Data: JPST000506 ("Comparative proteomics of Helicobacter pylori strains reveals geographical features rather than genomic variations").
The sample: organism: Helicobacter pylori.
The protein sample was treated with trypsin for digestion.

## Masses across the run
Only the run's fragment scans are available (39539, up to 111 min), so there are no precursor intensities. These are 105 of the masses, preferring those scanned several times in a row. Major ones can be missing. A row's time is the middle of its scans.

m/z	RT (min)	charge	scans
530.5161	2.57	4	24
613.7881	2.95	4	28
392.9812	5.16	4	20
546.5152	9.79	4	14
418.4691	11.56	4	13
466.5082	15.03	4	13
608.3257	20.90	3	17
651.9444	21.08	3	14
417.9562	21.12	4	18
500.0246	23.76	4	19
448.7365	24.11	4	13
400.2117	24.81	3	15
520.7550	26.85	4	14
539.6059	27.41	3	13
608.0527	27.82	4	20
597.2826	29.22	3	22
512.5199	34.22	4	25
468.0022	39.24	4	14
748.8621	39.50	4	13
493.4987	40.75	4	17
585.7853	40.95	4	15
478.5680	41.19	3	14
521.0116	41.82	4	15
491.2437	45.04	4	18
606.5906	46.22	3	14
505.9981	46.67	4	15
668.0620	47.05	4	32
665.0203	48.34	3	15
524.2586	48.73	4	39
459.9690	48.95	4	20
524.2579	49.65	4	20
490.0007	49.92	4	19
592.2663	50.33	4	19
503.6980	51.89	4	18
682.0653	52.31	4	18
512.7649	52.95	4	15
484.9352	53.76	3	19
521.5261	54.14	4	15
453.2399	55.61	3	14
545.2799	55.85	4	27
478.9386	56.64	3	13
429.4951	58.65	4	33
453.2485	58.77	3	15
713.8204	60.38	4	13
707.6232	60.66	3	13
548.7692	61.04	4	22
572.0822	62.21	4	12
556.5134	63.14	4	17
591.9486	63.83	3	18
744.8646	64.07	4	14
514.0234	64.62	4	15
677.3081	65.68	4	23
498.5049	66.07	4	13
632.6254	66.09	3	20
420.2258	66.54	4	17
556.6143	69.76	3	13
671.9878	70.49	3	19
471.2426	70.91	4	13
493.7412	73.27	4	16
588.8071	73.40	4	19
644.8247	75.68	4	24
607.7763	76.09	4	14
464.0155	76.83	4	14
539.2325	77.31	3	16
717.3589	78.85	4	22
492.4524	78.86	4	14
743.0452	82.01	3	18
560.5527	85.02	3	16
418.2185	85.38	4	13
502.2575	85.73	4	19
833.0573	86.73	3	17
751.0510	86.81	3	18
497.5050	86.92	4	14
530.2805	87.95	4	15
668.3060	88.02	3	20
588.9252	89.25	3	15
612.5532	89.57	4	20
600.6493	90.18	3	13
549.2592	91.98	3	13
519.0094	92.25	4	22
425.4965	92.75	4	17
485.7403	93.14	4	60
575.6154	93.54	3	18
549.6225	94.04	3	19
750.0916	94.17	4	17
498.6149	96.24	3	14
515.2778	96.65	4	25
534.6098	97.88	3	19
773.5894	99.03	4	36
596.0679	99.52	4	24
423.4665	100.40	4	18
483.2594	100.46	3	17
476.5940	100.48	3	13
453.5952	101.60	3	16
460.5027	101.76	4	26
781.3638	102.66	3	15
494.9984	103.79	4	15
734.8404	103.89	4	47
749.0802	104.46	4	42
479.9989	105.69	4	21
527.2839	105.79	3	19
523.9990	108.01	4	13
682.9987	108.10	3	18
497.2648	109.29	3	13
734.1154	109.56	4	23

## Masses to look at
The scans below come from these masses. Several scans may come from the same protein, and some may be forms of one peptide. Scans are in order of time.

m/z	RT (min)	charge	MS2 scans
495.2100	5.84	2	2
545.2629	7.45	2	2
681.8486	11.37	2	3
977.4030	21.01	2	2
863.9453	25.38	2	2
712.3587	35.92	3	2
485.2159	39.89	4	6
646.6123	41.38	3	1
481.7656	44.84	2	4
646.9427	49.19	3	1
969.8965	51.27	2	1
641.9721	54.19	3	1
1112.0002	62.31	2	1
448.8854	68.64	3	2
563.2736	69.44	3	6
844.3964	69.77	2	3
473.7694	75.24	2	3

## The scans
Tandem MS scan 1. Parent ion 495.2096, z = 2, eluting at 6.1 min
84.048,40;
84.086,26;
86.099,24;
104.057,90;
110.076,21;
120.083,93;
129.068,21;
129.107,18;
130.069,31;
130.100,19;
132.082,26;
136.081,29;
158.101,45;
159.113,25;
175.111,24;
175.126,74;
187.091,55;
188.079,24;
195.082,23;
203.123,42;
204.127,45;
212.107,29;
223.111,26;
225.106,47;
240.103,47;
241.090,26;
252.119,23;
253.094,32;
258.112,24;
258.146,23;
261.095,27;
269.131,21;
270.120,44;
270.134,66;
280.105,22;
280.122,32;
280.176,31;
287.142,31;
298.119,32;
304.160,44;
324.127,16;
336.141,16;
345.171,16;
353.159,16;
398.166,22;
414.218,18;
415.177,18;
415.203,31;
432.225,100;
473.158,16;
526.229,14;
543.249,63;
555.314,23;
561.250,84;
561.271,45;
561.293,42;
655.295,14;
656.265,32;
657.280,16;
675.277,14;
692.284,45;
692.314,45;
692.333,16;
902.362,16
Peak identities:
y1: 175.13
y2: 304.16
y3: 432.23
y4: 561.27
y5: 692.31
b2: 298.12
y2-NH3: 287.14
y3-H2O: 414.22
y3-NH3: 415.20
y4-H2O: 543.25
y5-NH3: 675.28
b2-H2O: 280.11
a1: 84.05
a2: 270.12
imm(M): 104.06
Sequences that fit:
- [Gln->pyro-Glu]-QWMEQER, probability 99%

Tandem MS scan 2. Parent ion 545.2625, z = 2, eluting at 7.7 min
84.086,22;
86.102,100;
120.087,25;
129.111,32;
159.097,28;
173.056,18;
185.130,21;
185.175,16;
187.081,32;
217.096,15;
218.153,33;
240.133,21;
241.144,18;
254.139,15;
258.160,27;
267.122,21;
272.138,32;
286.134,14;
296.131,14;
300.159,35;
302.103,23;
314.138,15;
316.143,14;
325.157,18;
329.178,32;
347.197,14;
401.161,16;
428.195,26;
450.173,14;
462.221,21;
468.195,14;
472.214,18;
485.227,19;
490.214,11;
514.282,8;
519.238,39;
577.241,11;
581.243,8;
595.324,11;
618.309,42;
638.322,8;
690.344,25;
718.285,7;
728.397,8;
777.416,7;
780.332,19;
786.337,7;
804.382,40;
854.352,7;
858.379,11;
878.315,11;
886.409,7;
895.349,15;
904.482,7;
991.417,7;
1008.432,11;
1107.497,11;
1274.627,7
Peak identities:
y2: 218.15
y3: 347.20
y4: 462.22
y5: 519.24
y6: 618.31
y7: 804.38
b2: 173.06
b3: 286.13
b4: 472.21
y3-H2O: 329.18
b8-H2O: 854.35
internal GDE: 302.10
internal VGDE: 401.16
Sequences that fit:
- DGIWVGDEAK, probability 99%

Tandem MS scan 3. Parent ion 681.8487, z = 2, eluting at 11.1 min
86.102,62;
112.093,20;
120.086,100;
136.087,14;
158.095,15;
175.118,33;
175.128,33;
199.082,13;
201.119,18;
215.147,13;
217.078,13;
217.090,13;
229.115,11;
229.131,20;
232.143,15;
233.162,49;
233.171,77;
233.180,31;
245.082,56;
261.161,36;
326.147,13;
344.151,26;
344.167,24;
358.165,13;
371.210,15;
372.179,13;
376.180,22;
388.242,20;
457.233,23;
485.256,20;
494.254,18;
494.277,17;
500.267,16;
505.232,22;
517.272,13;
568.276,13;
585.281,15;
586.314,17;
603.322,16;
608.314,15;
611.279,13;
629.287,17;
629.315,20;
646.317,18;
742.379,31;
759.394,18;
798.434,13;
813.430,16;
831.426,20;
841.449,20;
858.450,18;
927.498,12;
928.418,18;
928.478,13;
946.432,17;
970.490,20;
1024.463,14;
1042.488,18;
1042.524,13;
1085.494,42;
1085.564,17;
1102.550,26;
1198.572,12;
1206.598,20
Peak identities:
y1: 175.12
y3: 388.24
y4: 517.27
y5: 646.32
y6: 759.39
y7: 858.45
y8^2+: 494.25
y9: 1102.55
y10^2+: 608.31
b2: 261.16
b3: 376.18
b4: 505.23
y1-NH3: 158.10
y3-NH3: 371.21
y4-NH3: 500.27
y5-NH3: 629.29
y6-NH3: 742.38
y7-NH3: 841.45
y8-NH3: 970.49
y8-H2O^2+: 485.26
y9-NH3: 1085.49
y10-NH3: 1198.57
b3-H2O: 358.17
a2: 233.16
Sequences that fit:
- FIDEVIEEGRR, probability 99%

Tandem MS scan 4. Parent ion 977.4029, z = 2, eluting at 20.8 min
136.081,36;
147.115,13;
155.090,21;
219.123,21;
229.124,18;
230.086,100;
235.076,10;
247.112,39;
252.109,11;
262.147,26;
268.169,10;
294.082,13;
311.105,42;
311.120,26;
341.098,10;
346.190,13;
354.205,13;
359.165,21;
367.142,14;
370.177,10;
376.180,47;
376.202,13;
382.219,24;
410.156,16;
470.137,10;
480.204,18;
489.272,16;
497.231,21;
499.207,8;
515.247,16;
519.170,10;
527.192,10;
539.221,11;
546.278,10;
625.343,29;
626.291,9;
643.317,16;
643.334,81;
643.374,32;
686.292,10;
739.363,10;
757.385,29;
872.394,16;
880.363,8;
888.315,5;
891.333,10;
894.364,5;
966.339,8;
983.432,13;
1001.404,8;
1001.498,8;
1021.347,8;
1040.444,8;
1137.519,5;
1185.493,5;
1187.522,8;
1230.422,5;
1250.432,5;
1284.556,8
Peak identities:
y1: 147.12
y2: 262.15
y3: 376.18
y4: 489.27
y5: 546.28
y6: 643.33
y7: 757.39
y8: 872.39
y10: 1187.52
b2: 311.11
b4: 539.22
y3-NH3: 359.17
y6-H2O: 625.34
y6-NH3: 626.29
y7-H2O: 739.36
y9-H2O: 983.43
y11-NH3: 1284.56
b2-CH4SO: 247.11
a1: 136.08
internal PGI: 268.17
internal PGIND: 497.23
Sequences that fit:
- YM[Oxidation]VENNWEDNPGINDK, probability 99%

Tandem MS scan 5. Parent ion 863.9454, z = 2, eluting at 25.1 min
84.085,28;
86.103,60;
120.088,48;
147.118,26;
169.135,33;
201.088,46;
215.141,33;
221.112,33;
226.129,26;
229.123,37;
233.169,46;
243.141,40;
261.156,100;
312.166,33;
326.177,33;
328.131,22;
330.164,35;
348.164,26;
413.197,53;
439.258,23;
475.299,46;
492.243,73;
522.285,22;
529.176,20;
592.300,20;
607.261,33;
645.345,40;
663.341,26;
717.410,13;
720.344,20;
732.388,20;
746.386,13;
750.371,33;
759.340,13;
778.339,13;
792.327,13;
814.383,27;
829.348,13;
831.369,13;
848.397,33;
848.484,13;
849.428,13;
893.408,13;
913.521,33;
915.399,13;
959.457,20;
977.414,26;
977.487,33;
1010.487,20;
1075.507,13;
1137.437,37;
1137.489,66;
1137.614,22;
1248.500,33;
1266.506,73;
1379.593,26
Peak identities:
y1: 147.12
y2: 261.16
y4: 475.30
y6: 717.41
y8: 913.52
y10: 1137.61
b2: 229.12
b3: 330.16
b7: 814.38
b9: 1010.49
y2-H2O: 243.14
b3-H2O: 312.17
b6-CH4SO: 663.34
b7-CH4SO: 750.37
b8-H2O: 893.41
internal SPVE: 413.20
internal PVEI: 439.26
Sequences that fit:
- LDTIM[Oxidation]HSPVEITINK, probability 99%
Probably mixed in: AEFIEC[Carbamidomethyl]EQLDETSR (2+), giving b2 201.09, y4 492.24, y5 607.26, y6 720.34, y7 848.40, y9 1137.49, y10 1266.51, y11 1379.59

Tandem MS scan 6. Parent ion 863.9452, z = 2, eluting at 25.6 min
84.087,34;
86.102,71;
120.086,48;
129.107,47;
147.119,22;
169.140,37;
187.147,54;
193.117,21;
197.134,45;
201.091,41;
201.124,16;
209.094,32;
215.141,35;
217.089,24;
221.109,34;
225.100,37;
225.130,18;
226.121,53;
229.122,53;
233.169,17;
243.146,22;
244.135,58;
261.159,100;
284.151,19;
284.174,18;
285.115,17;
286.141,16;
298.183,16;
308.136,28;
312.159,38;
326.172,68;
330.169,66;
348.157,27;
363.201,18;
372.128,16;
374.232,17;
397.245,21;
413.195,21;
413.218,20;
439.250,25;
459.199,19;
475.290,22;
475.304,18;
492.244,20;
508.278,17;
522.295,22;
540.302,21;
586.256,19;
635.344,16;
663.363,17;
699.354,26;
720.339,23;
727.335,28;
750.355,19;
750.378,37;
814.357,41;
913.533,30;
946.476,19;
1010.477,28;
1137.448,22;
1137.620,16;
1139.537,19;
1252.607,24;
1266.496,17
Same precursor as scan 5. Shared peaks include that scan's b2, b3, b9, y2, y4, y8 and y10.
Peak identities:
y2: 261.16
y3: 374.23
y4: 475.29
y8: 913.53
y10: 1137.62
y12^2+: 699.35
b2: 229.12
b3: 330.17
b6: 727.34
b7: 814.36
b9: 1010.48
b10: 1139.54
b11: 1252.61
y2-H2O: 243.15
y2-NH3: 244.14
b3-H2O: 312.16
b7-CH4SO: 750.38
a2: 201.12
internal PVE: 326.17
internal M[Oxidation]HS: 372.13
internal SPVE: 413.20
internal PVEI: 439.25
internal PVEIT: 540.30
Sequences that fit:
- LDTIM[Oxidation]HSPVEITINK, probability 99%

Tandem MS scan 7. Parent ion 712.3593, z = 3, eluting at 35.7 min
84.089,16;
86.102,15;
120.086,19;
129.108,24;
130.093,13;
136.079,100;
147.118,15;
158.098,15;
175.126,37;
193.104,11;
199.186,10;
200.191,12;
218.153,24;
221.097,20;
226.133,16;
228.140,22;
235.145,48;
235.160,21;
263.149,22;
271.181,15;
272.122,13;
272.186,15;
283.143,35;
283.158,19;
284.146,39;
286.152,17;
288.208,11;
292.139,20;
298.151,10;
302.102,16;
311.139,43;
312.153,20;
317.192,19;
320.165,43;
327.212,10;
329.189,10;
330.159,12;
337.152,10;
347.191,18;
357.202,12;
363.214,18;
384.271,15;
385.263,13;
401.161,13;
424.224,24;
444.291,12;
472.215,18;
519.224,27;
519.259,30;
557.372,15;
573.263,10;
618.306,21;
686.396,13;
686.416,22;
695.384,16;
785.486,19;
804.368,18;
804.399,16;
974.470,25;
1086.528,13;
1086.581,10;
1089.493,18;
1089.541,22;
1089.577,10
Relative to scan 2, this peptide measures about 1045.55 Da heavier. Shared peaks include that scan's y2, y3 and y6.
Peak identities:
y1: 147.12
y2: 218.15
y3: 347.19
y5: 519.22
y6: 618.31
y9: 974.47
y10: 1089.54
b2: 263.15
b3: 320.17
b8: 804.40
y3-H2O: 329.19
y3-NH3: 330.16
a2: 235.15
internal GAV: 228.14
internal VGD: 272.12
internal GDE: 302.10
internal DGIW: 472.22
imm(Y): 136.08
Sequences that fit:
- VYGAVVSQNKDGIWVGDEAK, probability 95%

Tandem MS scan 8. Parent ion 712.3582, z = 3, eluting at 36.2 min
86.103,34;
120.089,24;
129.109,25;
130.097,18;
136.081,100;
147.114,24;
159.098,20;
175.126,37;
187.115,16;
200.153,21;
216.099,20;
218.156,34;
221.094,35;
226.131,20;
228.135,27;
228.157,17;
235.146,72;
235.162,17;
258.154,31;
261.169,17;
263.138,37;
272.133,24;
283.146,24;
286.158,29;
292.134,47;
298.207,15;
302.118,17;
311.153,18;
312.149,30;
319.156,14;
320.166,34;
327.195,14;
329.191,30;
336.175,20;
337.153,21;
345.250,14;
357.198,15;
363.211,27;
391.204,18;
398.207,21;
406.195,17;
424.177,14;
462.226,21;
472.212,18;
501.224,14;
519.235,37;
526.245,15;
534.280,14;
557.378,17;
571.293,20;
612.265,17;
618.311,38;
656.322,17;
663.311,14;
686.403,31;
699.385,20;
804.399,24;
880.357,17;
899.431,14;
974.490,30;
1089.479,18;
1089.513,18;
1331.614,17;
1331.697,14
Same precursor as scan 7. Recurring here: that scan's b3, b8, y1, y2, y5, y6 and y9.
Peak identities:
y1: 147.11
y2: 218.16
y4: 462.23
y5: 519.24
y6: 618.31
y9: 974.49
y10: 1089.51
b2: 263.14
b3: 320.17
b4: 391.20
b8: 804.40
b13: 1331.70
y3-H2O: 329.19
y5-H2O: 501.22
y8-H2O: 899.43
a2: 235.15
internal GAV: 228.14
internal YGA: 292.13
internal GIW: 357.20
Sequences that fit:
- VYGAVVSQNKDGIWVGDEAK, probability 99%

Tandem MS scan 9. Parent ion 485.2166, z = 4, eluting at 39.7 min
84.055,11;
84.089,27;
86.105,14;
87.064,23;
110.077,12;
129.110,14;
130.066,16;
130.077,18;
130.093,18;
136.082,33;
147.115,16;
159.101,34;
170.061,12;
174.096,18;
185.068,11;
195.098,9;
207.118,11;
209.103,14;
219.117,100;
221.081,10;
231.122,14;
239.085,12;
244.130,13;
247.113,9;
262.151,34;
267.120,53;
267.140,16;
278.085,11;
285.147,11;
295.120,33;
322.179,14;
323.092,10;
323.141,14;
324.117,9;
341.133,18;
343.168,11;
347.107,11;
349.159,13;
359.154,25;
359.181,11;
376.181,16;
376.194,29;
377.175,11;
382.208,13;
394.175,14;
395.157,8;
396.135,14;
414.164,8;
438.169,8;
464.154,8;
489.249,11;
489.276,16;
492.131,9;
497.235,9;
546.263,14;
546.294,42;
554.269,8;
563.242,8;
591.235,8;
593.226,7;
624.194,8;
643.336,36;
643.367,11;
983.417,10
Relative to scan 4, the neutral mass is about 15.95 Da lighter. The peaks in common include scan 4's y1, y2, y3, y4 and y6.
Peak identities:
y1: 147.12
y2: 262.15
y3: 376.18
y4: 489.28
y5: 546.29
y6: 643.34
y6^2+: 322.18
b2: 295.12
b3: 394.18
y1-NH3: 130.09
y2-H2O: 244.13
y3-NH3: 359.15
y9-H2O: 983.42
a1: 136.08
a2: 267.12
internal VEN: 343.17
internal NPGI: 382.21
internal PGIND: 497.24
Sequences that fit:
- YMVENNWEDNPGINDK, probability 90%

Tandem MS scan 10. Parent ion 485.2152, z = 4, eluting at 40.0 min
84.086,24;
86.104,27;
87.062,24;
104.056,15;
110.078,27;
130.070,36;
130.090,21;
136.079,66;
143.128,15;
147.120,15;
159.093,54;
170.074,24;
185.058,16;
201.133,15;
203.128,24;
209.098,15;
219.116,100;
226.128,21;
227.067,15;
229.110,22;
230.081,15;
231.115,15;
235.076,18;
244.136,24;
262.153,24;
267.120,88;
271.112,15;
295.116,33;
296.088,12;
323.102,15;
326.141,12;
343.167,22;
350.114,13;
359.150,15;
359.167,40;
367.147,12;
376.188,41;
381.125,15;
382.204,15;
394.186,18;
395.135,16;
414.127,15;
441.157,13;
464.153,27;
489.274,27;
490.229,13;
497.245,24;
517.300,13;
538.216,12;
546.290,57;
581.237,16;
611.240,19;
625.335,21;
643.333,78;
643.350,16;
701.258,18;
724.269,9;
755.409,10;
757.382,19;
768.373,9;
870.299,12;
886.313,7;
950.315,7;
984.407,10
Same precursor as scan 9 and at about the same time. The peaks in common include that scan's b2, y3, y4, y5 and y6.
Peak identities:
y3: 376.19
y4: 489.27
y5: 546.29
y6: 643.35
y7: 757.38
b2: 295.12
b3: 394.19
y1-NH3: 130.09
y2-H2O: 244.14
y3-NH3: 359.17
y6-H2O: 625.34
a1: 136.08
a2: 267.12
internal VEN: 343.17
internal PGIND: 497.25
imm(M): 104.06
imm(W): 159.09
Sequences that fit:
- YMVENNWEDNPGINDK, probability 90%

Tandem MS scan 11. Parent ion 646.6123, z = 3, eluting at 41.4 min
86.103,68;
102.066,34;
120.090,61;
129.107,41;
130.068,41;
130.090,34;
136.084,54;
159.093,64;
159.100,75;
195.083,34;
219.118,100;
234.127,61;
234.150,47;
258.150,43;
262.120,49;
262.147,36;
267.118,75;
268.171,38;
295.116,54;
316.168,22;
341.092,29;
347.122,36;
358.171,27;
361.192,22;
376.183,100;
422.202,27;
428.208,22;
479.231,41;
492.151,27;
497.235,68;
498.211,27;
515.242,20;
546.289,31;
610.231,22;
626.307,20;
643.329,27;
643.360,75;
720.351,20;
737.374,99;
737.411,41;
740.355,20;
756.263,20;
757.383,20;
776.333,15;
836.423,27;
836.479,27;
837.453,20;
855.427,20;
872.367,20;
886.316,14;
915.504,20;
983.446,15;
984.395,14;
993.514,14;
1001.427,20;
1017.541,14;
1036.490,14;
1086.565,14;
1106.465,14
The same neutral mass as scan 10, in a different charge state. Recurring here: that scan's b2, y3, y5 and y7.
Peak identities:
y2: 262.15
y3: 376.18
y5: 546.29
y6: 643.33
y7: 757.38
y9: 1001.43
b2: 295.12
y1-NH3: 130.09
y3-H2O: 358.17
y6-NH3: 626.31
y7-NH3: 740.36
y8-NH3^2+: 428.21
y9-H2O: 983.45
y9-NH3: 984.40
a2: 267.12
internal PGI: 268.17
internal PGIND: 497.24
imm(W): 159.09
Sequences that fit:
- YMVENNWEDNPGINDK, probability 90%

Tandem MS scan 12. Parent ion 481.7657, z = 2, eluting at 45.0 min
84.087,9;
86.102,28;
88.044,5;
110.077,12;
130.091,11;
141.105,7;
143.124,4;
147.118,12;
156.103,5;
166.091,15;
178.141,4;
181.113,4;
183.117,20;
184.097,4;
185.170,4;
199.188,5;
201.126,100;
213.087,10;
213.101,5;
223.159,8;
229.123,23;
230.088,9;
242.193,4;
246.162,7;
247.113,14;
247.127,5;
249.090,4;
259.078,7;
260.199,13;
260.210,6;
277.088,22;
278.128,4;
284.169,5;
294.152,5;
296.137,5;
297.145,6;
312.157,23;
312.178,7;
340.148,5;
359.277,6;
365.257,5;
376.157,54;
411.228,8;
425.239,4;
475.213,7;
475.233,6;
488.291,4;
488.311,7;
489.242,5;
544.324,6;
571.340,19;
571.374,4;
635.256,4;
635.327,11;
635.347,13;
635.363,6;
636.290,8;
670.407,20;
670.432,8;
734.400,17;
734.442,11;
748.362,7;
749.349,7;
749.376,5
Peak identities:
y1: 147.12
y2: 260.20
y3: 359.28
y4: 488.31
y5: 635.35
y6: 734.40
b2: 229.12
b4: 475.21
y1-NH3: 130.09
y2-H2O: 242.19
b4-CH4SO: 411.23
a2: 201.13
internal VM[Oxidation]E: 376.16
internal VM[Oxidation]EV: 475.23
internal LVM[Oxidation]E: 489.24
Sequences that fit:
- DLVM[Oxidation]EVIK, probability 99%

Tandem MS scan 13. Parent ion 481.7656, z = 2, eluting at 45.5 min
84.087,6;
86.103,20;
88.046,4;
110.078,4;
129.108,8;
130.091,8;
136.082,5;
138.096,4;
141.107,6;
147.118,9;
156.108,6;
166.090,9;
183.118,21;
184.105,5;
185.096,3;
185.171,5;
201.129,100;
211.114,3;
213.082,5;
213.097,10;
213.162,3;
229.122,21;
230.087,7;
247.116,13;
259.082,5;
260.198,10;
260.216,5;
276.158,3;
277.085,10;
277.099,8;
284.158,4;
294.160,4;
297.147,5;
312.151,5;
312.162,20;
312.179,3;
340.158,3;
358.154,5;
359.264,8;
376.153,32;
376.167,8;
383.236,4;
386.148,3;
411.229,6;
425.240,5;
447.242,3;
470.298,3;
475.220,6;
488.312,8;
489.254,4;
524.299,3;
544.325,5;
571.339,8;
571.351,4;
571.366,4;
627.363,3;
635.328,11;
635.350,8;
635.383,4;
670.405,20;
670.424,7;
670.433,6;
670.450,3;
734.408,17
The same precursor as scan 12. The peaks in common include that scan's b2, b4, y1, y2, y4, y5 and y6.
Peak identities:
y1: 147.12
y2: 260.20
y3: 359.26
y4: 488.31
y5: 635.35
y6: 734.41
b2: 229.12
b4: 475.22
y1-NH3: 130.09
y4-H2O: 470.30
y5-CH4SO: 571.35
y6-CH4SO: 670.42
b2-H2O: 211.11
b4-CH4SO: 411.23
a2: 201.13
internal VM[Oxidation]E: 376.15
Sequences that fit:
- DLVM[Oxidation]EVIK, probability 99%

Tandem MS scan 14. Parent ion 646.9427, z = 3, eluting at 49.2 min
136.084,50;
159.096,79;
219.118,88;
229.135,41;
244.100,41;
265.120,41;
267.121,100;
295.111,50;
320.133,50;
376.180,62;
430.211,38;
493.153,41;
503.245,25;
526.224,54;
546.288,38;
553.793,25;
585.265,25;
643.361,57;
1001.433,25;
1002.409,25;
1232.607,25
Peak identities:
y3: 376.18
y5: 546.29
y6: 643.36
y9: 1001.43
b2: 295.11
y10-H2O^2+: 585.27
a2: 267.12
Sequences that fit:
- YMVENDWEDNPGINDK, probability 90%

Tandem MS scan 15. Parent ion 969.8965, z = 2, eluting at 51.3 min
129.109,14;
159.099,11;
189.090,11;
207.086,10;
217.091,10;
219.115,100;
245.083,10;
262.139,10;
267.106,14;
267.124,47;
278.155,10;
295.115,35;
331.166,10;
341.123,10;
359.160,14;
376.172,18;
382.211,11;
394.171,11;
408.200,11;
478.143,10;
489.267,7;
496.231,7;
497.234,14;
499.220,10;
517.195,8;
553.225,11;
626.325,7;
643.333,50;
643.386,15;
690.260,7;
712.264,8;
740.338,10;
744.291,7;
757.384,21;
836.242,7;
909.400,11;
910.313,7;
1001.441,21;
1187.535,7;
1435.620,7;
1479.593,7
The same neutral mass as scan 14, in a different charge state, but 2 min later. Shared peaks include that scan's b2, y3 and y9.
Peak identities:
y2: 262.14
y3: 376.17
y4: 489.27
y6: 643.33
y7: 757.38
y9: 1001.44
y10: 1187.54
b2: 295.12
b3: 394.17
y3-NH3: 359.16
y6-NH3: 626.33
y7-NH3: 740.34
a2: 267.12
internal NPGI: 382.21
internal PGIND: 497.23
Sequences that fit:
- YMVENDWEDNPGINDK, probability 99%

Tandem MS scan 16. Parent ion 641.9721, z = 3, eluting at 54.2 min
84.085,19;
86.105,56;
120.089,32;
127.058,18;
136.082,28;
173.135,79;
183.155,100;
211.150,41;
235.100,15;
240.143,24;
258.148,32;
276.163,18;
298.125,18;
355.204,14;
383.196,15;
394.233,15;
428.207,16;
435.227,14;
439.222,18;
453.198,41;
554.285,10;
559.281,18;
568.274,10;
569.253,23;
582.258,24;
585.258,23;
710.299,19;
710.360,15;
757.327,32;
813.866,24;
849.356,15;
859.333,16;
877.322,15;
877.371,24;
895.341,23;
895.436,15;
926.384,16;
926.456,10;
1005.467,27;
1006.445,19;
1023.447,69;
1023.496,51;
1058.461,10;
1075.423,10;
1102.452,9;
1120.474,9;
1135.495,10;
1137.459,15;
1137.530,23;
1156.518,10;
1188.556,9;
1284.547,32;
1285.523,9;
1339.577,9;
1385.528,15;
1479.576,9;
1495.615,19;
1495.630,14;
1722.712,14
Peak identities:
y2: 276.16
y3: 439.22
y5: 710.36
y7: 926.46
y8: 1023.50
y9: 1137.53
y9^2+: 569.25
y10: 1284.55
y13^2+: 757.33
y14^2+: 813.87
y2-H2O: 258.15
y8-H2O: 1005.47
y8-NH3: 1006.45
y9-NH3: 1120.47
y13-H2O: 1495.63
a2: 173.14
Sequences that fit:
- SLPLGGDFNPTDRDYEK, probability 99%

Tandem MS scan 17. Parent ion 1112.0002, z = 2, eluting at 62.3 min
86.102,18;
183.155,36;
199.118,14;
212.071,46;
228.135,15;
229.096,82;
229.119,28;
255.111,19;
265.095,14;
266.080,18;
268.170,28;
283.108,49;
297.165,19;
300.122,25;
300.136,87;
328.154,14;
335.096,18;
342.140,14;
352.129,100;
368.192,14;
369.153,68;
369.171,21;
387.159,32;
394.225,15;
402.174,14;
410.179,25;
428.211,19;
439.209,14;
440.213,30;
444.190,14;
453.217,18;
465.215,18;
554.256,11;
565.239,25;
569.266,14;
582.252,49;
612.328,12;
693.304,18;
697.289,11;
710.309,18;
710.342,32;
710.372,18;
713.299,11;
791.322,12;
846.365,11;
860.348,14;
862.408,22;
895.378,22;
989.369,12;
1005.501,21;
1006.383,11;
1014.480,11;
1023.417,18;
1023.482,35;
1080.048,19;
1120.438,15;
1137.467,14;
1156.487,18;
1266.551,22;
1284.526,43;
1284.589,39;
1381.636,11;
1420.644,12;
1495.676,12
Peak identities:
y3: 439.21
y4: 554.26
y5: 710.34
y8: 1023.48
y10: 1284.59
y15^2+: 862.41
b2: 229.10
b3: 300.14
b4: 387.16
b7: 710.37
y5-NH3: 693.30
y8-H2O: 1005.50
y10-H2O: 1266.55
b2-NH3: 212.07
b3-NH3: 283.11
b4-H2O: 369.15
b14-NH3: 1381.64
b15-H2O: 1495.68
internal LGG: 228.14
internal PLG: 268.17
internal PLGGD: 440.21
Sequences that fit:
- NNASLPLGGDFNPTDRDYEK, probability 99%

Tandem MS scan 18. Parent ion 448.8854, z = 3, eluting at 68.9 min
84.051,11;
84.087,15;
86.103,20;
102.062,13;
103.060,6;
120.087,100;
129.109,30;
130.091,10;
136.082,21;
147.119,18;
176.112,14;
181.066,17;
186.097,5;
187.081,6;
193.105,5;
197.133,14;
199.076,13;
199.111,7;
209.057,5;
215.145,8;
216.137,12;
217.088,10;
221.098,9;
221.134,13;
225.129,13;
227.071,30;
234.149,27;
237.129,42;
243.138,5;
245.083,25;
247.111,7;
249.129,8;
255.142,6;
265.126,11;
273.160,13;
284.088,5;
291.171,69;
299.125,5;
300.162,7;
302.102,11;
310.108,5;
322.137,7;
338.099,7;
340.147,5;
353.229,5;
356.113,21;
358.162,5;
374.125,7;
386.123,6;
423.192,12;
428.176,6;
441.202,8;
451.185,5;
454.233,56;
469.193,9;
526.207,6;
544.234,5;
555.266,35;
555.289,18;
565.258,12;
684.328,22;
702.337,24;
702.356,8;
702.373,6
Peak identities:
y1: 147.12
y2: 234.15
y3: 291.17
y4: 454.23
y5: 555.29
y6: 702.36
b2: 245.08
b3: 374.13
b5: 544.23
y1-NH3: 130.09
y2-H2O: 216.14
y3-H2O: 273.16
b2-H2O: 227.07
b3-H2O: 356.11
b4-H2O: 469.19
a2: 217.09
internal ELG: 300.16
internal DEL: 358.16
Sequences that fit:
- EDELGVFTYGSK, probability 99%

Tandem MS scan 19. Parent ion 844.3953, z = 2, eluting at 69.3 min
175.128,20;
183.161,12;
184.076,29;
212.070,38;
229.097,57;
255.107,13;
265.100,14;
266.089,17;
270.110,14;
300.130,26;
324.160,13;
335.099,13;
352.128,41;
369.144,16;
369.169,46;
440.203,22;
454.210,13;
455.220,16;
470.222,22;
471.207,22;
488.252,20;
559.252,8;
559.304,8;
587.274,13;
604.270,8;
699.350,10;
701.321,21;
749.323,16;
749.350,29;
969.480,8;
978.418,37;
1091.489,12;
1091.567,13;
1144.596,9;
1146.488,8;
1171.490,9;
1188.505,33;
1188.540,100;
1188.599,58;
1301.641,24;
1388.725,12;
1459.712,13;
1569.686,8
Peak identities:
y4: 488.25
y6: 749.35
y9: 978.42
y10: 1091.49
y11: 1188.54
y12: 1301.64
y13: 1388.73
y14: 1459.71
b2: 229.10
b3: 300.13
y4-H2O: 470.22
y4-NH3: 471.21
b2-NH3: 212.07
b4-H2O: 369.14
internal PLGGDF: 587.27
Sequences that fit:
- NNASLPLGGDFNPTDR, probability 99%

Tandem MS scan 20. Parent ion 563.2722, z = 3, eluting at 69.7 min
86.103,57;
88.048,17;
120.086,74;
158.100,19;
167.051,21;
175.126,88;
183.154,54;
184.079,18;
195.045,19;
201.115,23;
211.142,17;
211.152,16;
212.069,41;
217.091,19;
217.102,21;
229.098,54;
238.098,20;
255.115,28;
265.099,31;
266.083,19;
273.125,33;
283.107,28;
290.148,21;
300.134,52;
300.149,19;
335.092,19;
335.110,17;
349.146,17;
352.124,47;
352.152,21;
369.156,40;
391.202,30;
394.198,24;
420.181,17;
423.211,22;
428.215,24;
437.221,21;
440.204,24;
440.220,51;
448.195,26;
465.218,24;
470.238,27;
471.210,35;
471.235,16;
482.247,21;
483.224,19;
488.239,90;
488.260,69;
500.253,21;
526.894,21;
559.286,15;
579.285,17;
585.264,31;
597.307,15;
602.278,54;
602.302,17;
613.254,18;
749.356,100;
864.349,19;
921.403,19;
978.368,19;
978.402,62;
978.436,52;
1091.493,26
The same neutral mass as scan 19, at another charge and at about the same time. Shared peaks include that scan's b2, b3, y6, y9 and y10.
Peak identities:
y1: 175.13
y2: 290.15
y3: 391.20
y4: 488.24
y5: 602.28
y6: 749.36
y8: 921.40
y9: 978.44
y10: 1091.49
b2: 229.10
b3: 300.13
b5: 500.25
b6: 597.31
y1-NH3: 158.10
y2-NH3: 273.13
y4-H2O: 470.24
y4-NH3: 471.21
y5-NH3: 585.26
b2-NH3: 212.07
b3-NH3: 283.11
b4-H2O: 369.16
b5-H2O: 482.25
b5-NH3: 483.22
b6-H2O: 579.29
internal LP-CO: 183.15
internal LP: 211.14
internal PLGGD: 440.22
y4-H2O isotope: 471.24
Sequences that fit:
- NNASLPLGGDFNPTDR, probability 99%

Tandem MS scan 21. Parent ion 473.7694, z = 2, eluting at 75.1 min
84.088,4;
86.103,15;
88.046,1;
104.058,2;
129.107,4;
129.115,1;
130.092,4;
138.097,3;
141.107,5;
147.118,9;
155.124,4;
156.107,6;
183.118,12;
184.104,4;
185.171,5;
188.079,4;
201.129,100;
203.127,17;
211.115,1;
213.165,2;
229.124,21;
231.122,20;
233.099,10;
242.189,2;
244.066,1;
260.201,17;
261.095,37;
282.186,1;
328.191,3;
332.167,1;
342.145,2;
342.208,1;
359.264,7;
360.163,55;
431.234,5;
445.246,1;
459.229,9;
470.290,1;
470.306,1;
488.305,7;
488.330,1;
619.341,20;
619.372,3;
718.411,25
Compared with scan 13, this peptide measures about 15.99 Da lighter. Shared peaks include scan 13's b2, y1, y2, y3 and y4. Moved by the same mass: scan 13's b4 to 459.23, y6 to 718.41.
Peak identities:
y1: 147.12
y2: 260.20
y3: 359.26
y4: 488.31
y5: 619.34
y6: 718.41
b2: 229.12
b3: 328.19
b4: 459.23
y2-H2O: 242.19
y4-H2O: 470.29
b2-H2O: 211.12
a2: 201.13
a4: 431.23
internal LV: 213.17
internal ME-CO: 233.10
internal ME: 261.10
internal VME-H2O: 342.15
internal EVI: 342.21
internal VME: 360.16
Sequences that fit:
- DLVMEVIK, probability 99%

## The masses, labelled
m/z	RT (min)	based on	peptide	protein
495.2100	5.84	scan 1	[Gln->pyro-Glu]-QWMEQER	Acetone carboxylase subunit alpha (A0ABD6HIV7)
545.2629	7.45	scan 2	DGIWVGDEAK	a variant or close relative of Acetone carboxylase subunit alpha (A0ABD6HIV7)
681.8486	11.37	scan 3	FIDEVIEEGRR	Acetone carboxylase subunit alpha (A0ABD6HIV7)
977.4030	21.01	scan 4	YM[Oxidation]VENNWEDNPGINDK	Acetone carboxylase subunit alpha (A0ABD6HIV7)
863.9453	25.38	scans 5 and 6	LDTIM[Oxidation]HSPVEITINK	Acetone carboxylase subunit alpha (A0ABD6HIV7)
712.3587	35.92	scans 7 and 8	VYGAVVSQNKDGIWVGDEAK	a variant or close relative of Acetone carboxylase subunit alpha (A0ABD6HIV7)
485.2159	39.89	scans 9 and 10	YMVENNWEDNPGINDK	Acetone carboxylase subunit alpha (A0ABD6HIV7)
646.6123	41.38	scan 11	YMVENNWEDNPGINDK	Acetone carboxylase subunit alpha (A0ABD6HIV7)
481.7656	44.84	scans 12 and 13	DLVM[Oxidation]EVIK	Acetone carboxylase subunit alpha (A0ABD6HIV7)
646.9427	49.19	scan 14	YMVENDWEDNPGINDK	Acetone carboxylase subunit alpha (A0ABD6HIV7) (or a close relative)
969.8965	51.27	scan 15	YMVENDWEDNPGINDK	Acetone carboxylase subunit alpha (A0ABD6HIV7) (or a close relative)
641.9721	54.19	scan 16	SLPLGGDFNPTDRDYEK	Acetone carboxylase subunit alpha (A0ABD6HIV7)
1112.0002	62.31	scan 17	NNASLPLGGDFNPTDRDYEK	Acetone carboxylase subunit alpha (A0ABD6HIV7)
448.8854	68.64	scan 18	EDELGVFTYGSK	Acetone carboxylase subunit alpha (A0ABD6HIV7)
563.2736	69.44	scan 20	NNASLPLGGDFNPTDR	Acetone carboxylase subunit alpha (A0ABD6HIV7)
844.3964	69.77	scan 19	NNASLPLGGDFNPTDR	Acetone carboxylase subunit alpha (A0ABD6HIV7)
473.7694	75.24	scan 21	DLVMEVIK	Acetone carboxylase subunit alpha (A0ABD6HIV7)

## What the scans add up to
- Scans 1, 2, 3, 4, 5, 6, 7, 8, 9, 10, 11, 12, 13, 14, 15, 16, 17, 18, 19, 20 and 21: 12 peptides of Acetone carboxylase subunit alpha (F7209_03990, A0ABD6HIV7) or of its close relatives.